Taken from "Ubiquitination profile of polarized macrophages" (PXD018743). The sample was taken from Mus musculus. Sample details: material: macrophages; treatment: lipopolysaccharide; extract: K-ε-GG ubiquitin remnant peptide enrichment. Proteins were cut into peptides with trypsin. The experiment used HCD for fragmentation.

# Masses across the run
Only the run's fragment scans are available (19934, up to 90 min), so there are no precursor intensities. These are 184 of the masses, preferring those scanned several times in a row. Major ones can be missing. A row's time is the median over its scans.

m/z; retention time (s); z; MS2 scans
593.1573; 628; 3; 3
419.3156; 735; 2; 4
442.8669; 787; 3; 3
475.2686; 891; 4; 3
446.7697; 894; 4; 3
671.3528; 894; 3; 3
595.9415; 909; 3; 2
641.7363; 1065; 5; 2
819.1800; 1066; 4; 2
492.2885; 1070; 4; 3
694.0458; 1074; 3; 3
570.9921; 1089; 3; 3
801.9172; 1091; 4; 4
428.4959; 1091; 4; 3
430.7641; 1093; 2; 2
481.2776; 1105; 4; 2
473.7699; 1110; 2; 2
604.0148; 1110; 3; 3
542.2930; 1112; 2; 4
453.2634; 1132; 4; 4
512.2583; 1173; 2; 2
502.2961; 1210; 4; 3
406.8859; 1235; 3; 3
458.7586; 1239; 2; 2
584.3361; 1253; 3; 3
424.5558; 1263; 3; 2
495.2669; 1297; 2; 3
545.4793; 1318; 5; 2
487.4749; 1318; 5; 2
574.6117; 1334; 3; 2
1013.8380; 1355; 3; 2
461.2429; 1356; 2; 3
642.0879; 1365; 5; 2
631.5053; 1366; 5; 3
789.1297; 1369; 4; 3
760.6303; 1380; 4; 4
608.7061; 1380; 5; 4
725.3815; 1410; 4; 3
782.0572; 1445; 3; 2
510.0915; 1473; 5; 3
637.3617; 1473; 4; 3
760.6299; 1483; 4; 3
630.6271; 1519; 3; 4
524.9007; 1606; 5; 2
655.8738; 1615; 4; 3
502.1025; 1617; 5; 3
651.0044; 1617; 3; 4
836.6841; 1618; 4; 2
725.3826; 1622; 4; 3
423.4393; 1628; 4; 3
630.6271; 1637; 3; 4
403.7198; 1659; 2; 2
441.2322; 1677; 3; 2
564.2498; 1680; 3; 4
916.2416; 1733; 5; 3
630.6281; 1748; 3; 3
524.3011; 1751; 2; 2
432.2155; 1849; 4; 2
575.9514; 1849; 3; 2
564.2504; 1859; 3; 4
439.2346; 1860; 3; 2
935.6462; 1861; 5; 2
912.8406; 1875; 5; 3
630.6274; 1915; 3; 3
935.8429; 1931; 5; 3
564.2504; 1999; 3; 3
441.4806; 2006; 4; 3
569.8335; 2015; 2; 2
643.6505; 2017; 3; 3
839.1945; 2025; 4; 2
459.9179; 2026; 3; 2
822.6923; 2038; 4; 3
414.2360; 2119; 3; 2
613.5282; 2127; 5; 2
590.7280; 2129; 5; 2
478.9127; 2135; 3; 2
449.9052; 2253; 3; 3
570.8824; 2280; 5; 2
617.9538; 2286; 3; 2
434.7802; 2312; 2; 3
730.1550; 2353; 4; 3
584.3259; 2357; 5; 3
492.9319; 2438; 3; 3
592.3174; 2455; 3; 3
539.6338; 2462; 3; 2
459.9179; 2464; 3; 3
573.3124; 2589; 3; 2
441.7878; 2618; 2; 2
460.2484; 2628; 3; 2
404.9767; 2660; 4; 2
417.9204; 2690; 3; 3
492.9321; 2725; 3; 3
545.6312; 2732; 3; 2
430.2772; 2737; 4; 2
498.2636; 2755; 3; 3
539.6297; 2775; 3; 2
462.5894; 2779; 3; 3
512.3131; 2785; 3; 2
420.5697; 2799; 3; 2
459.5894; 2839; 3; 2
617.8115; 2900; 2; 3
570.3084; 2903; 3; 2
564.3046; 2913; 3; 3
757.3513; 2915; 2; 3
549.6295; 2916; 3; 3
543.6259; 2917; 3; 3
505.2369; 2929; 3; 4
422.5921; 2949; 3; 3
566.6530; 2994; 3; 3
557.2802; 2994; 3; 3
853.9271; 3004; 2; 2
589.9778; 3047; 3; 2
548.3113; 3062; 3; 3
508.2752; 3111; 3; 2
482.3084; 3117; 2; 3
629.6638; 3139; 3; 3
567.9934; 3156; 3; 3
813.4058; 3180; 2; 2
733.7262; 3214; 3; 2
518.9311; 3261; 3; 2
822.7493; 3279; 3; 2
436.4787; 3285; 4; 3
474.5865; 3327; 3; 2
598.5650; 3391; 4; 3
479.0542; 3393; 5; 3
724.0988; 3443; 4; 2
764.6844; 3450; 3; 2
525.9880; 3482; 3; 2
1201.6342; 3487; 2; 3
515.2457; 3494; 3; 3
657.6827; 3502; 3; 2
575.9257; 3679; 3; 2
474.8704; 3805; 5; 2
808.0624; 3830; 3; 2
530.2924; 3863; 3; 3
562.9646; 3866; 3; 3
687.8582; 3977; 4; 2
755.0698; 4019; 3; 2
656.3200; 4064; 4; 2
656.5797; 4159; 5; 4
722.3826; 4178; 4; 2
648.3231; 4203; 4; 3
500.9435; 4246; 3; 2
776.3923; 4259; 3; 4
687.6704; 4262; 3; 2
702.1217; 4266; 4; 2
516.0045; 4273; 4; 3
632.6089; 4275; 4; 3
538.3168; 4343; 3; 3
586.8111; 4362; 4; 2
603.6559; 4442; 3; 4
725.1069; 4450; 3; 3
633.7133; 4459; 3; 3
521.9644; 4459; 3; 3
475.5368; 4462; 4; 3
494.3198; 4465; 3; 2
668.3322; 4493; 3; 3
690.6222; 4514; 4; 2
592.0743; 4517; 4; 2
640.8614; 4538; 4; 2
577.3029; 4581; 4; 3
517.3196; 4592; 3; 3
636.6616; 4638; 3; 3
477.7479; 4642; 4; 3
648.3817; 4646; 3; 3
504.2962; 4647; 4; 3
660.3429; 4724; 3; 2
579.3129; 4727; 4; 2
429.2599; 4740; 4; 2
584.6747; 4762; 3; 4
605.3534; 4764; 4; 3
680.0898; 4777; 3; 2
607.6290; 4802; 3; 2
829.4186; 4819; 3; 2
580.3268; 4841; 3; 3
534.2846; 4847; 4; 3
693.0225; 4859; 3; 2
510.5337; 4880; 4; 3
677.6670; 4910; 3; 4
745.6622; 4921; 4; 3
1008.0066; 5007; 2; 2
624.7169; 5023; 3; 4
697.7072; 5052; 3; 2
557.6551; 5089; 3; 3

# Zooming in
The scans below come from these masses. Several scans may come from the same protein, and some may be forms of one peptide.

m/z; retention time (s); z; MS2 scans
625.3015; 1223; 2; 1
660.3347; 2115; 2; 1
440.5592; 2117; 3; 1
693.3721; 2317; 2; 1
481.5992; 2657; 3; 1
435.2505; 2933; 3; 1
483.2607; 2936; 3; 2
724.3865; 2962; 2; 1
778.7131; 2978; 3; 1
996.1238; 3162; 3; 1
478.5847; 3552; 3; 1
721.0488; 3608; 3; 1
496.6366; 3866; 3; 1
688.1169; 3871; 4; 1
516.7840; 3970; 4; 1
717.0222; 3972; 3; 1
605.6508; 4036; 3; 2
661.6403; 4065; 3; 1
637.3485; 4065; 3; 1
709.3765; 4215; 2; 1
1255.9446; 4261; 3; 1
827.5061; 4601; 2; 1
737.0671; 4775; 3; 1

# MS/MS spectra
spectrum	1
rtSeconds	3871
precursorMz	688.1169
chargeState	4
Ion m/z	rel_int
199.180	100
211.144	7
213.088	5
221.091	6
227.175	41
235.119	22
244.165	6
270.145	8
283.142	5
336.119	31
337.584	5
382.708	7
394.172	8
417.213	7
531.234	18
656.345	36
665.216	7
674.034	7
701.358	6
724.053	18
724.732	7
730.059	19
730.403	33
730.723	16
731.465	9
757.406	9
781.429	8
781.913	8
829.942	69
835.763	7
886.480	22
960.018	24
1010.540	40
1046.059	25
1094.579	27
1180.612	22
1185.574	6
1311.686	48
Fragment assignments: a2 (199.180); LP internal (211.144); DP internal (213.088); YG internal (221.091); b2 (227.175); PH internal (235.119); PAT internal (270.145); YGD internal (336.119); y3 (394.172); PATF internal (417.213); y4 (531.234); y10 2+ (656.345); y16 3+ (674.034); y18 3+ (730.059); y6 (757.406); y13 2+ (829.942); y14 2+ (886.480); y15 2+ (960.018); y16 2+ (1010.540); y17 2+ (1046.059); y18 2+ (1094.579); y20 2+ (1180.612); y10 (1311.686)
Suggested sequence: IIYGDPATFLPHLPQK[+114.0429]SIIHC[+57.0215]SK
Confidence: 99%

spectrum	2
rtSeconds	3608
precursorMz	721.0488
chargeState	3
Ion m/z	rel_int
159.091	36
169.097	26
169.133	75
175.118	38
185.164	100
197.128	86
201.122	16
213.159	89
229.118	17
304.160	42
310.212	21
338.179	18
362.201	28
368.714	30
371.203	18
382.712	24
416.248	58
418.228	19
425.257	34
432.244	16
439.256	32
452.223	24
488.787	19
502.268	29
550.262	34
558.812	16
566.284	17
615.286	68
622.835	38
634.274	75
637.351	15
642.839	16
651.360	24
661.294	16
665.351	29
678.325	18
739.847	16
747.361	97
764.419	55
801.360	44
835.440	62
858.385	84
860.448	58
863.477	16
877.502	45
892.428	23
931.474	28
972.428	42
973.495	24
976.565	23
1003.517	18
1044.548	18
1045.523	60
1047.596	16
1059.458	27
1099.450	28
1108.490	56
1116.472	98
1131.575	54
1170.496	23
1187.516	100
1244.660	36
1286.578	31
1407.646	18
Fragment assignments: y1 (175.118); y2 (304.160); a3 (338.179); b6 2+ (418.228); b8 2+ (502.268); b9 2+ (558.812); y5 (634.274); b11-NH3 2+ (642.839); b11 2+ (651.360); y6 (747.361); b6 (835.440); y7 (860.448); b15-NH3 2+ (863.477); y8 (931.474); b8 (1003.517); y9 (1045.523)
Suggested sequence: HLDK[+114.0429]NLPAINALISQDER
Confidence: 99%

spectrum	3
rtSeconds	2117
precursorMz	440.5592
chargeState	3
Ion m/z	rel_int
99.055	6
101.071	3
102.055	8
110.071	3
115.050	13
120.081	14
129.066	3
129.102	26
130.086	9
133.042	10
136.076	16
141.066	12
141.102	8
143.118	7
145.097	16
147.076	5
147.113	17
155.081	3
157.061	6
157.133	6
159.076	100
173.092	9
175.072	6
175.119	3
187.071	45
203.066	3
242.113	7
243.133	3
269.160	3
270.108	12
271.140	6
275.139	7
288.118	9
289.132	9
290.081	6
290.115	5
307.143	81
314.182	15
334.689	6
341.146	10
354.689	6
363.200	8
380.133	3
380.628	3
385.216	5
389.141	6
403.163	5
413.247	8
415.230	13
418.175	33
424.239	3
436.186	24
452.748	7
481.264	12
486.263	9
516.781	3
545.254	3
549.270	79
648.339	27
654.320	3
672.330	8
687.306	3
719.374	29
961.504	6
Fragment assignments: imm E (102.055); y1-H2O (129.102); y1-NH3 (130.086); imm C(cam) (133.042); AT-CO internal (145.097); y1 (147.113); AT-H2O internal (155.081); a2 (159.076); AT internal (173.092); b2 (187.071); LE internal (243.133); b3-H2O (270.108); y4 2+ (275.139); b3 (288.118); y2-H2O (289.132); EC[+57.0215] internal (290.081); y2-NH3 (290.115); y2 (307.143); AK[+114.0429] internal (314.182); b4-H2O (341.146); LEC[+57.0215] internal (403.163); TAK[+114.0429] internal (415.230); y3-H2O (418.175); y3 (436.186); y7 2+ (481.264); ATAK[+114.0429] internal (486.263); y8 2+ (516.781); y4 (549.270); y5 (648.339); b6-H2O (654.320); b6 (672.330); y6 (719.374)
Suggested sequence: DATAK[+114.0429]AVLEC[+57.0215]K
Confidence: 99%

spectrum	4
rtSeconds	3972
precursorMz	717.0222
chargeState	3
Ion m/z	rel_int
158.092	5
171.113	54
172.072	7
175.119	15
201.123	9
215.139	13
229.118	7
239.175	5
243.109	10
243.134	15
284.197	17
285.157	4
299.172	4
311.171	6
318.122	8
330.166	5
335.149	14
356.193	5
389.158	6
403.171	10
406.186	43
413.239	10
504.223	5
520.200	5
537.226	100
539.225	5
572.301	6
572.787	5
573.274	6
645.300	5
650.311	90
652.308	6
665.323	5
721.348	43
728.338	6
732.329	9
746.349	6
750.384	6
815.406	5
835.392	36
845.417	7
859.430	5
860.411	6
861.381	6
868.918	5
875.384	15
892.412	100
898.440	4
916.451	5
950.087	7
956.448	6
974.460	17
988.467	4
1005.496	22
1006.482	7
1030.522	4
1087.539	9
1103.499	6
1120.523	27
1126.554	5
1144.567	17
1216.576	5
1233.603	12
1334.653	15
Fragment assignments: y1-NH3 (158.092); b2 (171.113); GN internal (172.072); y1 (175.119); LD-CO internal (201.123); TL internal (215.139); LD internal (229.118); GNA internal (243.109); LE internal (243.134); b3 (284.197); IGN internal (285.157); NAL internal (299.172); y2-NH3 (318.122); TLD internal (330.166); y2 (335.149); IGNA internal (356.193); y3-NH3 (389.158); y3 (406.186); b4 (413.239); C[+57.0215]K[+114.0429]T internal (504.223); y4-NH3 (520.200); y4 (537.226); K[+114.0429]TLD internal (572.301); b9 2+ (572.787); b5 (573.274); LEC[+57.0215]K[+114.0429] internal (645.300); y5 (650.311); y6 (721.348); b13 2+ (750.384); b6 (815.406); y7 (835.392); y14 2+ (868.918); y8-NH3 (875.384); y8 (892.412); b7-H2O (898.440); b7 (916.451); y9-NH3 (988.467); y9 (1005.496); y10-NH3 (1103.499); y10 (1120.523); b9-H2O (1126.554); b9 (1144.567); y11-NH3 (1216.576); y11 (1233.603); y12 (1334.653)
Suggested sequence: AVLEC[+57.0215]K[+114.0429]TLDIGNALMAC[+57.0215]R
Confidence: 99%

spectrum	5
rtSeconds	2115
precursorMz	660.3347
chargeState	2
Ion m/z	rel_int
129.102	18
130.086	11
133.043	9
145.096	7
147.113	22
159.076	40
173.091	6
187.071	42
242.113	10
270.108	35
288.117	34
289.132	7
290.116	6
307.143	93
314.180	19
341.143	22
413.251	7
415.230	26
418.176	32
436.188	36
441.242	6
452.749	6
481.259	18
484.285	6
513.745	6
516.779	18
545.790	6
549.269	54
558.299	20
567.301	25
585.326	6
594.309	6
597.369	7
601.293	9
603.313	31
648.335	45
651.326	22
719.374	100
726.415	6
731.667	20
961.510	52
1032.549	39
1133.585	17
The same neutral mass as scan 3, at another charge and at about the same time. Recurring here: scan 3's y1, y2, y3, y4, y5, y6, y7 2+ and y8 2+.
Fragment assignments: y1-H2O (129.102); y1-NH3 (130.086); imm C(cam) (133.043); AT-CO internal (145.096); y1 (147.113); a2 (159.076); AT internal (173.091); b2 (187.071); b3-H2O (270.108); b3 (288.117); y2-H2O (289.132); y2-NH3 (290.116); y2 (307.143); AK[+114.0429] internal (314.180); b4-H2O (341.143); K[+114.0429]AV internal (413.251); TAK[+114.0429] internal (415.230); y3-H2O (418.176); y3 (436.188); y7 2+ (481.259); AK[+114.0429]AV internal (484.285); y8 2+ (516.779); y4 (549.269); y9-H2O 2+ (558.299); y9 2+ (567.301); y10-NH3 2+ (594.309); b5 (601.293); y5 (648.335); precursor-H2O 2+ (651.326); y6 (719.374); y7 (961.510); y8 (1032.549); y9 (1133.585)
Suggested sequence: DATAK[+114.0429]AVLEC[+57.0215]K
Confidence: 99%

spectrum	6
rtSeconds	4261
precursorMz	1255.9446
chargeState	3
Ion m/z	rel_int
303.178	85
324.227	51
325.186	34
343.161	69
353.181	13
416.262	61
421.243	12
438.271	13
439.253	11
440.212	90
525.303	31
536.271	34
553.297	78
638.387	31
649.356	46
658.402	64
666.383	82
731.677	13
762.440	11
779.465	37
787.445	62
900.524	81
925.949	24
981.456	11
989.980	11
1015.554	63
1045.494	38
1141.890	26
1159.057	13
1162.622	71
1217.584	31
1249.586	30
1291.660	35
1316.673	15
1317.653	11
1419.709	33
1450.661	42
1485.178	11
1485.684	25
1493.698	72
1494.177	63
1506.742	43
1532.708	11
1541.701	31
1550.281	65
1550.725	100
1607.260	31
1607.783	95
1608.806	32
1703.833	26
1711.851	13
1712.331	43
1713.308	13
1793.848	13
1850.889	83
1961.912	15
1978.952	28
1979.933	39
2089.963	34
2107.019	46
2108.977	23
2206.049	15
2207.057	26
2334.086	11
Fragment assignments: y2 (303.178); PLI internal (324.227); LNP internal (325.186); b3 (343.161); y3 (416.262); LNPL internal (438.271); b4 (440.212); a5 (525.303); b5-NH3 (536.271); b5 (553.297); a6 (638.387); b6-NH3 (649.356); y4 (658.402); b6 (666.383); b7-NH3 (762.440); b7 (779.465); y5 (787.445); y6 (900.524); y15 2+ (925.949); y16-NH3 2+ (981.456); y16 2+ (989.980); y7 (1015.554); y17-NH3 2+ (1045.494); y28 3+ (1141.890); y19-NH3 2+ (1159.057); y8 (1162.622); y9 (1291.660); y10 (1419.709); y23 2+ (1450.661); y24-H2O 2+ (1485.178); y24-NH3 2+ (1485.684); y24 2+ (1494.177); y11 (1506.742); y25-H2O 2+ (1541.701); y25 2+ (1550.725); y26 2+ (1607.260); y12 (1607.783); y28-NH3 2+ (1703.833); y28 2+ (1712.331); y14 (1793.848); y15 (1850.889); y16-NH3 (1961.912); y16 (1978.952); y17-NH3 (2089.963); y17 (2107.019); y18 (2206.049); y18 isotope (2207.057)
Suggested sequence: DLNPLILSN[+0.9840]C[+57.0215]QYQVQQGGETSQEFDLEK[+114.0429]IQR
Confidence: 30%
Could also be: DLNPLILSNC[+57.0215]QYQVQQGGETSQEFDLEK[+114.0429]IQR isolated at M+1, 20%; DLNPLILSNC[+57.0215]QYQ[+0.9840]VQQGGETSQEFDLEK[+114.0429]IQR, 15%; DLNPLILSNC[+57.0215]QYQVQ[+0.9840]QGGETSQEFDLEK[+114.0429]IQR, 10%

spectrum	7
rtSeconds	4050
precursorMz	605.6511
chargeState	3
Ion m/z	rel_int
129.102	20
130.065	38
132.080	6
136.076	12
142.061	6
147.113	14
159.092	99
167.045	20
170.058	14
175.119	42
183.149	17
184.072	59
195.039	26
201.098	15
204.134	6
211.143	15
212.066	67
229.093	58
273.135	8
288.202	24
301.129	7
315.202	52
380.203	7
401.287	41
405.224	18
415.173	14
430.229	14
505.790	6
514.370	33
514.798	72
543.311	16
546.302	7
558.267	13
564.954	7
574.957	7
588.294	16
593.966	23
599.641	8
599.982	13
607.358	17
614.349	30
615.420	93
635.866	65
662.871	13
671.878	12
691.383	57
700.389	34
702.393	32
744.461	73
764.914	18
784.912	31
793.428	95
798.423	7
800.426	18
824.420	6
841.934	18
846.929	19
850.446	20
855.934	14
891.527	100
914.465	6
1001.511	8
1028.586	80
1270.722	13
Fragment assignments: imm W (159.092); y1 (175.119); a2 (201.098); b2-NH3 (212.066); b2 (229.093); NW-CO internal (273.135); y2 (288.202); NW internal (301.129); K[+114.0429]H internal (380.203); y3 (401.287); b3 (415.173); y8-H2O 2+ (505.790); y4 (514.370); y8 2+ (514.798); WEK[+114.0429] internal (558.267); precursor-NH3 3+ (599.641); y5 (615.420); y9 2+ (635.866); y10-H2O 2+ (691.383); y10 2+ (700.389); y6 (744.461); y11-NH3 2+ (784.912); y11 2+ (793.428); y12-NH3 2+ (841.934); y12 2+ (850.446); y7 (891.527); y8 (1028.586); y9 (1270.722)
Suggested sequence: NNWEK[+114.0429]HFETLLLR isolated at M+1
Confidence: 99%

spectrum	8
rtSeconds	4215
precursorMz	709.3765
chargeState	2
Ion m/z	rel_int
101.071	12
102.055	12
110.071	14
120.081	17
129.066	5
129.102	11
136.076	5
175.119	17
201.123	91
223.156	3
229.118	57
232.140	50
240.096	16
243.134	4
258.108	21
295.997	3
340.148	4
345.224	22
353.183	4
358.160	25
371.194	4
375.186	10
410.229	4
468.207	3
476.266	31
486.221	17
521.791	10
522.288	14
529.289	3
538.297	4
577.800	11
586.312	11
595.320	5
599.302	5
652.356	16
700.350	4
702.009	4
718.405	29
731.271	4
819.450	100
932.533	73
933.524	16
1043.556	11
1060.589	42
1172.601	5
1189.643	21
Fragment assignments: imm Q (101.071); imm E (102.055); y1 (175.119); a2 (201.123); b2 (229.118); y2 (232.140); EQ-H2O internal (240.096); LE internal (243.134); EQ internal (258.108); b3-H2O (340.148); y3 (345.224); LEQ-H2O internal (353.183); b3 (358.160); LEQ internal (371.194); y6 2+ (410.229); b4-H2O (468.207); y4 (476.266); b4 (486.221); y8-H2O 2+ (521.791); y8-NH3 2+ (522.288); y9-H2O 2+ (586.312); y9 2+ (595.320); b5 (599.302); b6 (700.350); y5 (718.405); y6 (819.450); y7 (932.533); y8-NH3 (1043.556); y8 (1060.589); y9-NH3 (1172.601); y9 (1189.643)
Suggested sequence: DLEQLTK[+114.0429]MLGR
Confidence: 99%

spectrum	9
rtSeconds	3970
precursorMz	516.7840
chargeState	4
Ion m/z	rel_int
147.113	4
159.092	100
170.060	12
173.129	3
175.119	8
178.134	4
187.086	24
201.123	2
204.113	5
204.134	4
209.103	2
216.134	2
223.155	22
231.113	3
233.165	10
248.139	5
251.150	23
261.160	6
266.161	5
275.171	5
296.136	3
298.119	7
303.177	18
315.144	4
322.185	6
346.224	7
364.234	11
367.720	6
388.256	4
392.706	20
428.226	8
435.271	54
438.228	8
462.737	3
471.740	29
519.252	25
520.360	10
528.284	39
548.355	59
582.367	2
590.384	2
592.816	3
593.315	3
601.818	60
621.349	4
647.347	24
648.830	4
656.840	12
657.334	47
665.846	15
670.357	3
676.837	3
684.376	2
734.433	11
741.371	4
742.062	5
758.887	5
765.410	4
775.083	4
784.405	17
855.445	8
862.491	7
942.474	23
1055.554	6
Fragment assignments: imm W (159.092); LS-CO internal (173.129); y1 (175.119); LS internal (201.123); AH internal (209.103); KS internal (216.134); a2 (223.155); FL-CO internal (233.165); b2 (251.150); FL internal (261.160); HK internal (266.161); SAH internal (296.136); y2 (303.177); WQ internal (315.144); b3-H2O (346.224); b3 (364.234); b6 2+ (367.720); y6 2+ (392.706); y7 2+ (428.226); b4 (435.271); y8-H2O 2+ (462.737); y8 2+ (471.740); y4 (519.252); a5 (520.360); y9 2+ (528.284); b5 (548.355); y10-H2O 2+ (592.816); y10-H2O 2+ isotope (593.315); y10 2+ (601.818); y5 (647.347); y11-H2O 2+ (656.840); y11-NH3 2+ (657.334); y11 2+ (665.846); b6 (734.433); y12 2+ (758.887); y6 (784.405); y7 (855.445); b7 (862.491); y8 (942.474); y9 (1055.554)
Suggested sequence: HIIALWQFLSAHKSEQR
Confidence: 99%

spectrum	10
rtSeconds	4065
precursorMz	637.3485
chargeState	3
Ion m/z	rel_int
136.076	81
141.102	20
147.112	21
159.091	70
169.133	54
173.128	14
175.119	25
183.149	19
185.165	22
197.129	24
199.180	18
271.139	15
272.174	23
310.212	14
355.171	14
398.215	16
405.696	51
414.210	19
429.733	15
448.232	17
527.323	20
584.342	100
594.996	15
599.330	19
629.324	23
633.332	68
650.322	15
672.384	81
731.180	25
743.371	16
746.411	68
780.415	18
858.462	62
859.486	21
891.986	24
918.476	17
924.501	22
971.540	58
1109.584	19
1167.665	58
Fragment assignments: y1 (147.112); imm W (159.091); PVL internal (310.212); b3 (414.210); y6 2+ (429.733); y9 2+ (584.342); y14 3+ (599.330); y5 (672.384); b6 (743.371); PVLWHF internal (780.415); y6 (858.462); y7 (971.540); y9 (1167.665)
Suggested sequence: NGK[+114.0429]ETVPVLWHFLQK
Confidence: 90%

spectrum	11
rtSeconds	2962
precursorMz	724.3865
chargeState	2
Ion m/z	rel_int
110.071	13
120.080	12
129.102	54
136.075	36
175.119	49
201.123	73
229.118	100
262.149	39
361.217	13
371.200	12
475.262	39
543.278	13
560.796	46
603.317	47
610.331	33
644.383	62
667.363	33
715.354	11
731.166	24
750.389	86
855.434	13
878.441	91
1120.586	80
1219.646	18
Fragment assignments: imm F (120.080); y1 (175.119); a2 (201.123); b2 (229.118); y2 (262.149); y3 (361.217); K[+114.0429]Q internal (371.200); y4 (475.262); y8 2+ (560.796); y5 (603.317); y9 2+ (610.331); y6 (750.389); y7 (878.441); y8 (1120.586); y9 (1219.646)
Suggested sequence: DLVK[+114.0429]QFQNVSR
Confidence: 99%

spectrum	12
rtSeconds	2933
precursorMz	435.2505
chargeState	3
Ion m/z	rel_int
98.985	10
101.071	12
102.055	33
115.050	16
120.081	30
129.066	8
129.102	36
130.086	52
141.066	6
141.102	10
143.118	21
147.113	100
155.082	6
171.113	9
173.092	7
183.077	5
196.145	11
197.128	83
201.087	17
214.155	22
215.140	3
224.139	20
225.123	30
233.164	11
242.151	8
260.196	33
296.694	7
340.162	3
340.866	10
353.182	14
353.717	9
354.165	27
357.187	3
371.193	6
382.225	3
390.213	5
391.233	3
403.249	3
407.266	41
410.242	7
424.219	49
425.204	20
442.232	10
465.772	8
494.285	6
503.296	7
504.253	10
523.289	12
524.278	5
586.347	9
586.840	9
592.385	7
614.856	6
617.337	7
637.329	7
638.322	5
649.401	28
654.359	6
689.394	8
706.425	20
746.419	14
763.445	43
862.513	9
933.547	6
Fragment assignments: a1 (101.071); imm E (102.055); imm F (120.081); y1-H2O (129.102); y1-NH3 (130.086); AV-CO internal (143.118); y1 (147.113); AV internal (171.113); EA-CO internal (173.092); EA-H2O internal (183.077); EA internal (201.087); a2 (214.155); b2-H2O (224.139); b2-NH3 (225.123); b2 (242.151); y2 (260.196); b3-H2O (353.182); b3-NH3 (354.165); NK[+114.0429] internal (357.187); b3 (371.193); y5 2+ (382.225); K[+114.0429]F internal (390.213); y3 (407.266); b4-H2O (424.219); b4-NH3 (425.204); b4 (442.232); K[+114.0429]FI internal (503.296); NK[+114.0429]F internal (504.253); b5-H2O (523.289); b5-NH3 (524.278); NK[+114.0429]FI internal (617.337); b6-H2O (637.329); b6-NH3 (638.322); y4 (649.401); y5-NH3 (746.419); y5 (763.445); y6 (862.513); y7 (933.547)
Suggested sequence: QLEAVNK[+114.0429]FIK
Confidence: 99%

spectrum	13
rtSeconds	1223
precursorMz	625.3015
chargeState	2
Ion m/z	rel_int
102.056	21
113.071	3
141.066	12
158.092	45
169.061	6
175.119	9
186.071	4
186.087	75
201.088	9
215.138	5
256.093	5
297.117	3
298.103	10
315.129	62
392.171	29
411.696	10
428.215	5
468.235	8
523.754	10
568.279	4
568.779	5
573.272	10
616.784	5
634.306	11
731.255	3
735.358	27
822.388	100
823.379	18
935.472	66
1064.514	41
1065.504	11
Fragment assignments: imm E (102.056); a2 (158.092); b2-NH3 (169.061); y1 (175.119); b2 (186.087); AE internal (201.088); b3-H2O (297.117); b3-NH3 (298.103); b3 (315.129); y3 (392.171); y6 2+ (411.696); b4 (428.215); y7 2+ (468.235); y8-H2O 2+ (523.754); y9 2+ (568.279); y9 2+ isotope (568.779); precursor-NH3 2+ (616.784); y4 (634.306); y5 (735.358); y6 (822.388); y7 (935.472); y8 (1064.514)
Suggested sequence: NAELSTK[+114.0429]GC[+57.0215]R
Confidence: 99%

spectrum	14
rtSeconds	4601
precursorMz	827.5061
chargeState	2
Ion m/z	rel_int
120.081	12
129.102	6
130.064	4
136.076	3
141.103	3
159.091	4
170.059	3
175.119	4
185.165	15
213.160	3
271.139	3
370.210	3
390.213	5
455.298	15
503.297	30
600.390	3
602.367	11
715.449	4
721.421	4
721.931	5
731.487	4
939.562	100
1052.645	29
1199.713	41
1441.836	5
Fragment assignments: imm F (120.081); y1 (175.119); a2 (185.165); b2 (213.160); K[+114.0429]F internal (390.213); b3 (455.298); K[+114.0429]FL internal (503.297); b4 (602.367); b5 (715.449); y8 (939.562); y9 (1052.645); y10 (1199.713)
Suggested sequence: LVK[+114.0429]FLPEILALQR
Confidence: 99%

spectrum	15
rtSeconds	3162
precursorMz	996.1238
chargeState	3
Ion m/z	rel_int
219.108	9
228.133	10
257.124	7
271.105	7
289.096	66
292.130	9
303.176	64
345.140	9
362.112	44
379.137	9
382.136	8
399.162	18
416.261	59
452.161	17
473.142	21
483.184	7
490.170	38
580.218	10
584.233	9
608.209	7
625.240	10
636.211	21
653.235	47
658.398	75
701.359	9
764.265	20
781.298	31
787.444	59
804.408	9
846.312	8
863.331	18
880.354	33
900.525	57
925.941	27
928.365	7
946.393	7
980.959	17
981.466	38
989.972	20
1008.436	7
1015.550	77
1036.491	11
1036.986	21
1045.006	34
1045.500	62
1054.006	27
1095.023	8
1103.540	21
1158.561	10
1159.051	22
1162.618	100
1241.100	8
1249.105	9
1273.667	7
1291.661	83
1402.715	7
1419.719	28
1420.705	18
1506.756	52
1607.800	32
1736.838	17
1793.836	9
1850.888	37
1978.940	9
Fragment assignments: QV internal (228.133); QQ internal (257.124); C[+57.0215]Q internal (289.096); QY internal (292.130); y2 (303.176); SQE internal (345.140); b3 (362.112); y3 (416.261); C[+57.0215]QY internal (452.161); b4-NH3 (473.142); b4 (490.170); C[+57.0215]QYQ internal (580.218); a5 (625.240); b5-NH3 (636.211); b5 (653.235); y4 (658.398); y10-H2O 2+ (701.359); b6-NH3 (764.265); b6 (781.298); y5 (787.444); y12 2+ (804.408); b7-NH3 (863.331); b7 (880.354); y6 (900.525); y15 2+ (925.941); y16-H2O 2+ (980.959); y16-NH3 2+ (981.466); y16 2+ (989.972); y7 (1015.550); y17-H2O 2+ (1045.006); y17-NH3 2+ (1045.500); y17 2+ (1054.006); y18-NH3 2+ (1095.023); y18 2+ (1103.540); y19-H2O 2+ (1158.561); y19-NH3 2+ (1159.051); y8 (1162.618); y20 2+ (1249.105); y9 (1291.661); y10 (1419.719); y11 (1506.756); y12 (1607.800); y13 (1736.838); y15 (1850.888); y16 (1978.940)
Suggested sequence: SNC[+57.0215]QYQVQQGGETSQEFDLEK[+114.0429]IQR
Confidence: 99%

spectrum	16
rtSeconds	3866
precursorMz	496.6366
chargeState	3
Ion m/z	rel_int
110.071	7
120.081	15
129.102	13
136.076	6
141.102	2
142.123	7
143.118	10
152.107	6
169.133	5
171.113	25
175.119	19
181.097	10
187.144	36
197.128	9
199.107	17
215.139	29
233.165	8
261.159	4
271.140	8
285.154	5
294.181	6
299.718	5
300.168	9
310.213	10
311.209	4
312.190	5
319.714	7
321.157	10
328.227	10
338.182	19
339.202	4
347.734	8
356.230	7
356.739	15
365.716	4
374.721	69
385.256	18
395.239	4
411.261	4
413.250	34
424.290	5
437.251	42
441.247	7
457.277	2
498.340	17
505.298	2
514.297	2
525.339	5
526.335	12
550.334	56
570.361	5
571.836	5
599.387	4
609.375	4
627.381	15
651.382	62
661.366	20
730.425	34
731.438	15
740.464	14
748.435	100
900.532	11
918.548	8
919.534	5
Fragment assignments: imm Y (136.076); GI-CO internal (143.118); GI internal (171.113); y1 (175.119); PT-H2O internal (181.097); a2 (187.144); b2-H2O (197.128); PT internal (199.107); b2 (215.139); IPT-H2O internal (294.181); K[+114.0429]G internal (300.168); b3-H2O (310.213); IPT internal (312.190); y2-NH3 (321.157); y2 (338.182); LK[+114.0429] internal (356.230); y6-H2O 2+ (365.716); y6 2+ (374.721); PTLV internal (411.261); LK[+114.0429]G internal (413.250); y3 (437.251); TLK[+114.0429] internal (457.277); TLK[+114.0429]G internal (514.297); LK[+114.0429]GI internal (526.335); y4 (550.334); b4 (570.361); y9-H2O 2+ (571.836); a5 (599.387); b5-H2O (609.375); b5 (627.381); y5 (651.382); y6-H2O (730.425); b6 (740.464); y6 (748.435); y8-H2O (900.532); y8 (918.548)
Suggested sequence: LTLK[+114.0429]GIPTLVYR
Confidence: 99%

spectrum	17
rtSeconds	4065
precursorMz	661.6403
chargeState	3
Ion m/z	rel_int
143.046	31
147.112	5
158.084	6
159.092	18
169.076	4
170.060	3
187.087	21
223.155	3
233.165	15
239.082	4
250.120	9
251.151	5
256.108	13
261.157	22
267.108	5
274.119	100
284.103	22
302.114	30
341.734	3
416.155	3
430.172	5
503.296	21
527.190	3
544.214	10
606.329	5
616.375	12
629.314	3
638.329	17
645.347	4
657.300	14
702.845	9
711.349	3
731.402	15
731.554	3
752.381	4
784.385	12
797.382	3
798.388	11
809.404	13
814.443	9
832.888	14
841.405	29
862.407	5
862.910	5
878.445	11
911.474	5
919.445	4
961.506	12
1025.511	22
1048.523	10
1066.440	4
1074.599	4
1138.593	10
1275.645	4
Fragment assignments: y1 (147.112); imm W (159.092); HL-CO internal (223.155); HL internal (251.151); y2 (261.157); EH internal (267.108); a2 (274.119); b2-H2O (284.103); b2 (302.114); b3 (416.155); YEH internal (430.172); y3 (503.296); NYEH internal (544.214); y9-CH4SO 2+ (606.329); y4 (616.375); y9-H2O 2+ (629.314); y9 2+ (638.329); y10 2+ (702.845); y5 (731.402); y11-CH4SO 2+ (752.381); y11 2+ (784.385); y12-CH4SO 2+ (809.404); y6-CH4SO (814.443); y12-NH3 2+ (832.888); y12 2+ (841.405); y6 (878.445); y7-CH4SO (961.506); y7 (1025.511); y8-CH4SO (1074.599); y8 (1138.593); y9 (1275.645)
Suggested sequence: DWNYEHLFM[+15.9949]DIK[+114.0429]NK
Confidence: 99%

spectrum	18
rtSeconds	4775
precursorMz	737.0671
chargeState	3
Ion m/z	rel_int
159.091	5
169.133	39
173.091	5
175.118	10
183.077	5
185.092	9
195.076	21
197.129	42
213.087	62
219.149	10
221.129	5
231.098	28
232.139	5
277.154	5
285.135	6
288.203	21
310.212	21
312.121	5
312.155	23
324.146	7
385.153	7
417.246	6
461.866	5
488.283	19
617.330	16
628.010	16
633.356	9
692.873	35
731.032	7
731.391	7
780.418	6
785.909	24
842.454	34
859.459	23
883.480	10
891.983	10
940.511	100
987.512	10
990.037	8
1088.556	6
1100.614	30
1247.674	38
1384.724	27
Fragment assignments: imm W (159.091); VP-CO internal (169.133); y1 (175.118); VP internal (197.129); b2-H2O (213.087); b2 (231.098); HF internal (285.135); y2 (288.203); PVL internal (310.212); b3-H2O (312.155); WH internal (324.146); y3 (417.246); y4 (488.283); y5 (617.330); y10 2+ (692.873); precursor-NH3 3+ (731.391); PVLWHF internal (780.418); y11 2+ (785.909); y12 2+ (842.454); y6 (859.459); y13-NH3 2+ (883.480); y13 2+ (891.983); y14 2+ (940.511); y7 (987.512); y15 2+ (990.037); y8 (1100.614); y9 (1247.674); y10 (1384.724)
Suggested sequence: ETVPVLWHFLQK[+114.0429]EAELR
Confidence: 99%

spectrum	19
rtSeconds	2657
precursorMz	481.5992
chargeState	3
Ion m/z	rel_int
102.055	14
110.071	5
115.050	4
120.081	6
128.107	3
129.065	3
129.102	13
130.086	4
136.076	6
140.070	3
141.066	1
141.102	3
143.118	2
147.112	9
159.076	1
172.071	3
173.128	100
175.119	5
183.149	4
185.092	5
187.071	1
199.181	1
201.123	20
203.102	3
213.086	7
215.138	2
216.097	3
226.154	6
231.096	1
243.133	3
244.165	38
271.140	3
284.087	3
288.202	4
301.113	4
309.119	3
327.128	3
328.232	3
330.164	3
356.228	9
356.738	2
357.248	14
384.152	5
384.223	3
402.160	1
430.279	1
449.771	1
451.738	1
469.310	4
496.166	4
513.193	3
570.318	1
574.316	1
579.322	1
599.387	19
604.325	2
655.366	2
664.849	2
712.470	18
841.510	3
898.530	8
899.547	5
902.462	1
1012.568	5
Fragment assignments: imm E (102.055); y1-H2O (129.102); y1-NH3 (130.086); y1 (147.112); GE-CO internal (159.076); NG internal (172.071); a2 (173.128); GE internal (187.071); b2 (201.123); ET-CO internal (203.102); ET-H2O internal (213.086); LE-CO internal (215.138); TN internal (216.097); y2-H2O (226.154); ET internal (231.096); LE internal (243.133); y2 (244.165); NGE internal (301.113); IK[+114.0429]-CO internal (328.232); b3 (330.164); IK[+114.0429] internal (356.228); y5 2+ (356.738); y3 (357.248); ETNG internal (402.160); y7 2+ (449.771); IK[+114.0429]L internal (469.310); y4 (599.387); y5 (712.470); y6 (841.510); y7 (898.530); y8 (1012.568)
Suggested sequence: SLETNGEIK[+114.0429]LPK
Confidence: 99%

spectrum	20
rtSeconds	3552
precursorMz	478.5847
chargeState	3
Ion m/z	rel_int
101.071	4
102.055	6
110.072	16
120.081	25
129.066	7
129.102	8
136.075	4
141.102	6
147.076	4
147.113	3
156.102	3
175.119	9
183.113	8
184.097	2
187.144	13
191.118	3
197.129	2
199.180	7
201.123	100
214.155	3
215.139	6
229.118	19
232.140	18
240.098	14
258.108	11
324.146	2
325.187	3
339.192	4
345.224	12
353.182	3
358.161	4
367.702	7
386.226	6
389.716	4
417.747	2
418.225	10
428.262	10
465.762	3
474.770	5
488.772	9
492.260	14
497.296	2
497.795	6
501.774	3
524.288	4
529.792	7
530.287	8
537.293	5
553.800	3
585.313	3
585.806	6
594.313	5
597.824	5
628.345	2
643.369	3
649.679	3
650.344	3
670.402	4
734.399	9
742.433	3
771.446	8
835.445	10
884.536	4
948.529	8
Against scan 8, the neutral mass is about 15.99 Da heavier. Recurring here: that scan's b2, b3, y1, y2 and y3. Shifted by that mass, divided by the ion's charge: scan 8's y4 to 492.260, y5 to 734.399, y6 to 835.445, y6 2+ to 418.225, y7 to 948.529.
Fragment assignments: imm Q (101.071); imm E (102.055); y1 (175.119); LT-CO internal (187.144); LT-H2O internal (197.129); a2 (201.123); LT internal (215.139); b2 (229.118); y2 (232.140); EQ-H2O internal (240.098); EQ internal (258.108); y3 (345.224); b3 (358.161); y5 2+ (367.702); y6-CH4SO 2+ (386.226); y6 2+ (418.225); y4-CH4SO (428.262); y7-H2O 2+ (465.762); y7 2+ (474.770); y4 (492.260); y8-H2O 2+ (529.792); y8-NH3 2+ (530.287); y9-H2O 2+ (594.313); y5-CH4SO (670.402); y5 (734.399); y6-CH4SO (771.446); y6 (835.445); y7-CH4SO (884.536); y7 (948.529)
Suggested sequence: DLEQLTK[+114.0429]M[+15.9949]LGR
Confidence: 99%

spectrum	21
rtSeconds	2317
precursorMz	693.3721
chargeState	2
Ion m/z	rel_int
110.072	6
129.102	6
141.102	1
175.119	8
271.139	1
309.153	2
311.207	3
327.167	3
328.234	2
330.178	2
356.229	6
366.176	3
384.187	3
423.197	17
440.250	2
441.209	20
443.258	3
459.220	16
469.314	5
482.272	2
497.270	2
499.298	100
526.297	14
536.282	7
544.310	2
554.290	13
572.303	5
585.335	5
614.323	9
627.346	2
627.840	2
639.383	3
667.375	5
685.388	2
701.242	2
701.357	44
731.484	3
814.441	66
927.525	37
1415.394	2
Fragment assignments: y1 (175.119); K[+114.0429]I-CO internal (328.234); SK[+114.0429] internal (330.178); K[+114.0429]I internal (356.229); b3-H2O (441.209); SK[+114.0429]I internal (443.258); b3 (459.220); K[+114.0429]IL internal (469.314); y4-NH3 (482.272); y4 (499.298); a4 (544.310); b4-H2O (554.290); b4 (572.303); y9 2+ (585.335); y5 (614.323); b5-H2O (667.375); b5 (685.388); y6 (701.357); y7 (814.441); y8 (927.525)
Suggested sequence: ESK[+114.0429]ILSDPNIR
Confidence: 99%

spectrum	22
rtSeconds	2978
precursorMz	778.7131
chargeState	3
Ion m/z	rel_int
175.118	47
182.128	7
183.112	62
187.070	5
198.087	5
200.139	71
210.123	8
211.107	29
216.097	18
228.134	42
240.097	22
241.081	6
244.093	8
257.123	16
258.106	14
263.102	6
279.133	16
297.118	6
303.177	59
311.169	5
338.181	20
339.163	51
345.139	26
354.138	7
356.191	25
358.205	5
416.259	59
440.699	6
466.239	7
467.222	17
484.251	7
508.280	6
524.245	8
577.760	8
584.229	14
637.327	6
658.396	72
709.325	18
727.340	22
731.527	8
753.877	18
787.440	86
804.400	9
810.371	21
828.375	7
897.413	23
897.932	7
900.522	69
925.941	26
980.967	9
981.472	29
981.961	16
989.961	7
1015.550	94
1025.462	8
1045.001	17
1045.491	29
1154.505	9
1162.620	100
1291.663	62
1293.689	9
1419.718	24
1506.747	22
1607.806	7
Relative to scan 15, this peptide measures about 652.23 Da lighter. Recurring here: scan 15's y8, y9, y10, y11, y12, y12 2+, y15 2+ and y16 2+.
Fragment assignments: y1 (175.118); GE internal (187.070); SQ-H2O internal (198.087); a2 (200.139); b2-H2O (210.123); b2-NH3 (211.107); SQ internal (216.097); b2 (228.134); QE-H2O internal (240.097); GGE internal (244.093); QQ internal (257.123); QE internal (258.106); FD internal (263.102); y2 (303.177); b3-H2O (338.181); b3-NH3 (339.163); SQE internal (345.139); b3 (356.191); y3 (416.259); b4-H2O (466.239); b4-NH3 (467.222); b4 (484.251); y7 2+ (508.280); b5-NH3 (524.245); y9-H2O 2+ (637.327); y4 (658.396); b7-H2O (709.325); b7 (727.340); y11 2+ (753.877); y5 (787.440); y12 2+ (804.400); b8-H2O (810.371); b8 (828.375); b9-H2O (897.413); y6 (900.522); y15 2+ (925.941); y16-H2O 2+ (980.967); y16-NH3 2+ (981.472); y16 2+ (989.961); y7 (1015.550); b10-H2O (1025.462); y17-H2O 2+ (1045.001); y17-NH3 2+ (1045.491); b11-H2O (1154.505); y8 (1162.620); y9 (1291.663); y10 (1419.718); y11 (1506.747); y12 (1607.806)
Suggested sequence: QVQQGGETSQEFDLEK[+114.0429]IQR
Confidence: 99%

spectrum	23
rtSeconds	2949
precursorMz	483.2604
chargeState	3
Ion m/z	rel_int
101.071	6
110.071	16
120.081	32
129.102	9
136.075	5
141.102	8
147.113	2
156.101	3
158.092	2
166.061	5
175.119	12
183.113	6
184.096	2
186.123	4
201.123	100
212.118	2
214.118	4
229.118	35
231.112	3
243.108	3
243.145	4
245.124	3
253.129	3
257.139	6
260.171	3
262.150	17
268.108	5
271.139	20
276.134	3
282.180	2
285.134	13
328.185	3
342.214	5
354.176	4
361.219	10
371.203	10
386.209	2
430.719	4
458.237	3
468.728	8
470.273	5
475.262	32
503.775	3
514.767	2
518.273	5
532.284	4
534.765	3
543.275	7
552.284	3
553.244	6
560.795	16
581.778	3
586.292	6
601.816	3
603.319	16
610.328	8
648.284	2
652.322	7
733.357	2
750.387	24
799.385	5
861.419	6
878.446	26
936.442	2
The same neutral mass as scan 11, in a different charge state and at about the same time. The peaks in common include that scan's y2, y3, y4, y5, y6, y7, y8 2+ and y9 2+.
Fragment assignments: imm Q (101.071); imm F (120.081); y1-NH3 (158.092); y1 (175.119); NV-CO internal (186.123); a2 (201.123); NV internal (214.118); b2 (229.118); QN internal (243.108); y2-NH3 (245.124); y2 (262.150); QF internal (276.134); b3 (328.185); VK[+114.0429] internal (342.214); y3 (361.219); K[+114.0429]Q internal (371.203); y7-H2O 2+ (430.719); y4-NH3 (458.237); VK[+114.0429]Q internal (470.273); y4 (475.262); K[+114.0429]QF internal (518.273); y8-NH3 2+ (552.284); y8 2+ (560.795); y5-NH3 (586.292); y9-NH3 2+ (601.816); y5 (603.319); y9 2+ (610.328); y6-NH3 (733.357); y6 (750.387); y7-NH3 (861.419); y7 (878.446)
Suggested sequence: DLVK[+114.0429]QFQNVSR
Confidence: 99%

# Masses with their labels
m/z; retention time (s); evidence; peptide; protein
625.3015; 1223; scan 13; NAELSTK[+114.0429]GC[+57.0215]R; Rnf213
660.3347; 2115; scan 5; DATAK[+114.0429]AVLEC[+57.0215]K; Rnf213
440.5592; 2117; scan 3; DATAK[+114.0429]AVLEC[+57.0215]K; Rnf213
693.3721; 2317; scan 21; ESK[+114.0429]ILSDPNIR; Rnf213
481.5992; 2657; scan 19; SLETNGEIK[+114.0429]LPK; Rnf213
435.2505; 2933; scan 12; QLEAVNK[+114.0429]FIK; Rnf213
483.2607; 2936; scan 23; DLVK[+114.0429]QFQNVSR; Rnf213
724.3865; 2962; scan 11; DLVK[+114.0429]QFQNVSR; Rnf213
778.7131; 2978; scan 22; QVQQGGETSQEFDLEK[+114.0429]IQR; Rnf213
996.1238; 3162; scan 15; SNC[+57.0215]QYQVQQGGETSQEFDLEK[+114.0429]IQR; Rnf213
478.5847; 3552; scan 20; DLEQLTK[+114.0429]M[+15.9949]LGR; Rnf213
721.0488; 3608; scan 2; HLDK[+114.0429]NLPAINALISQDER; Rnf213
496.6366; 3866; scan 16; LTLK[+114.0429]GIPTLVYR; Rnf213
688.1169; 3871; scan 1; IIYGDPATFLPHLPQK[+114.0429]SIIHC[+57.0215]SK; Rnf213
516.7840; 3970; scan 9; HIIALWQFLSAHKSEQR; Rnf213
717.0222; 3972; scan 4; AVLEC[+57.0215]K[+114.0429]TLDIGNALMAC[+57.0215]R; Rnf213
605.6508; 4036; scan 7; NNWEK[+114.0429]HFETLLLR isolated at M+1; Rnf213
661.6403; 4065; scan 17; DWNYEHLFM[+15.9949]DIK[+114.0429]NK; Rnf213
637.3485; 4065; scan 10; NGK[+114.0429]ETVPVLWHFLQK; Rnf213
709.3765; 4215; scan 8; DLEQLTK[+114.0429]MLGR; Rnf213
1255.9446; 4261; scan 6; DLNPLILSN[+0.9840]C[+57.0215]QYQVQQGGETSQEFDLEK[+114.0429]IQR (only a guess); Rnf213, if the peptide is right
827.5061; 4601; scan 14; LVK[+114.0429]FLPEILALQR; Rnf213
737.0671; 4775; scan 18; ETVPVLWHFLQK[+114.0429]EAELR; Rnf213

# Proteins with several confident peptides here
- Scans 1, 2, 3, 4, 5, 7, 8, 9, 10, 11, 12, 13, 14, 15, 16, 17, 18, 19, 20, 21, 22 and 23: 19 peptides of E3 ubiquitin-protein ligase RNF213 (Rnf213, E9Q555). These scans cover residues 4285-4307, 4342-4362, 4570-4580, 4608-4630, 4634-4651, 4660-4682, 4703-4746, 4785-4796, 4878-4901, 4914-4925, 4927-4940 and 5017-5033 of its 5148 residues. Scan 6 may belong here too.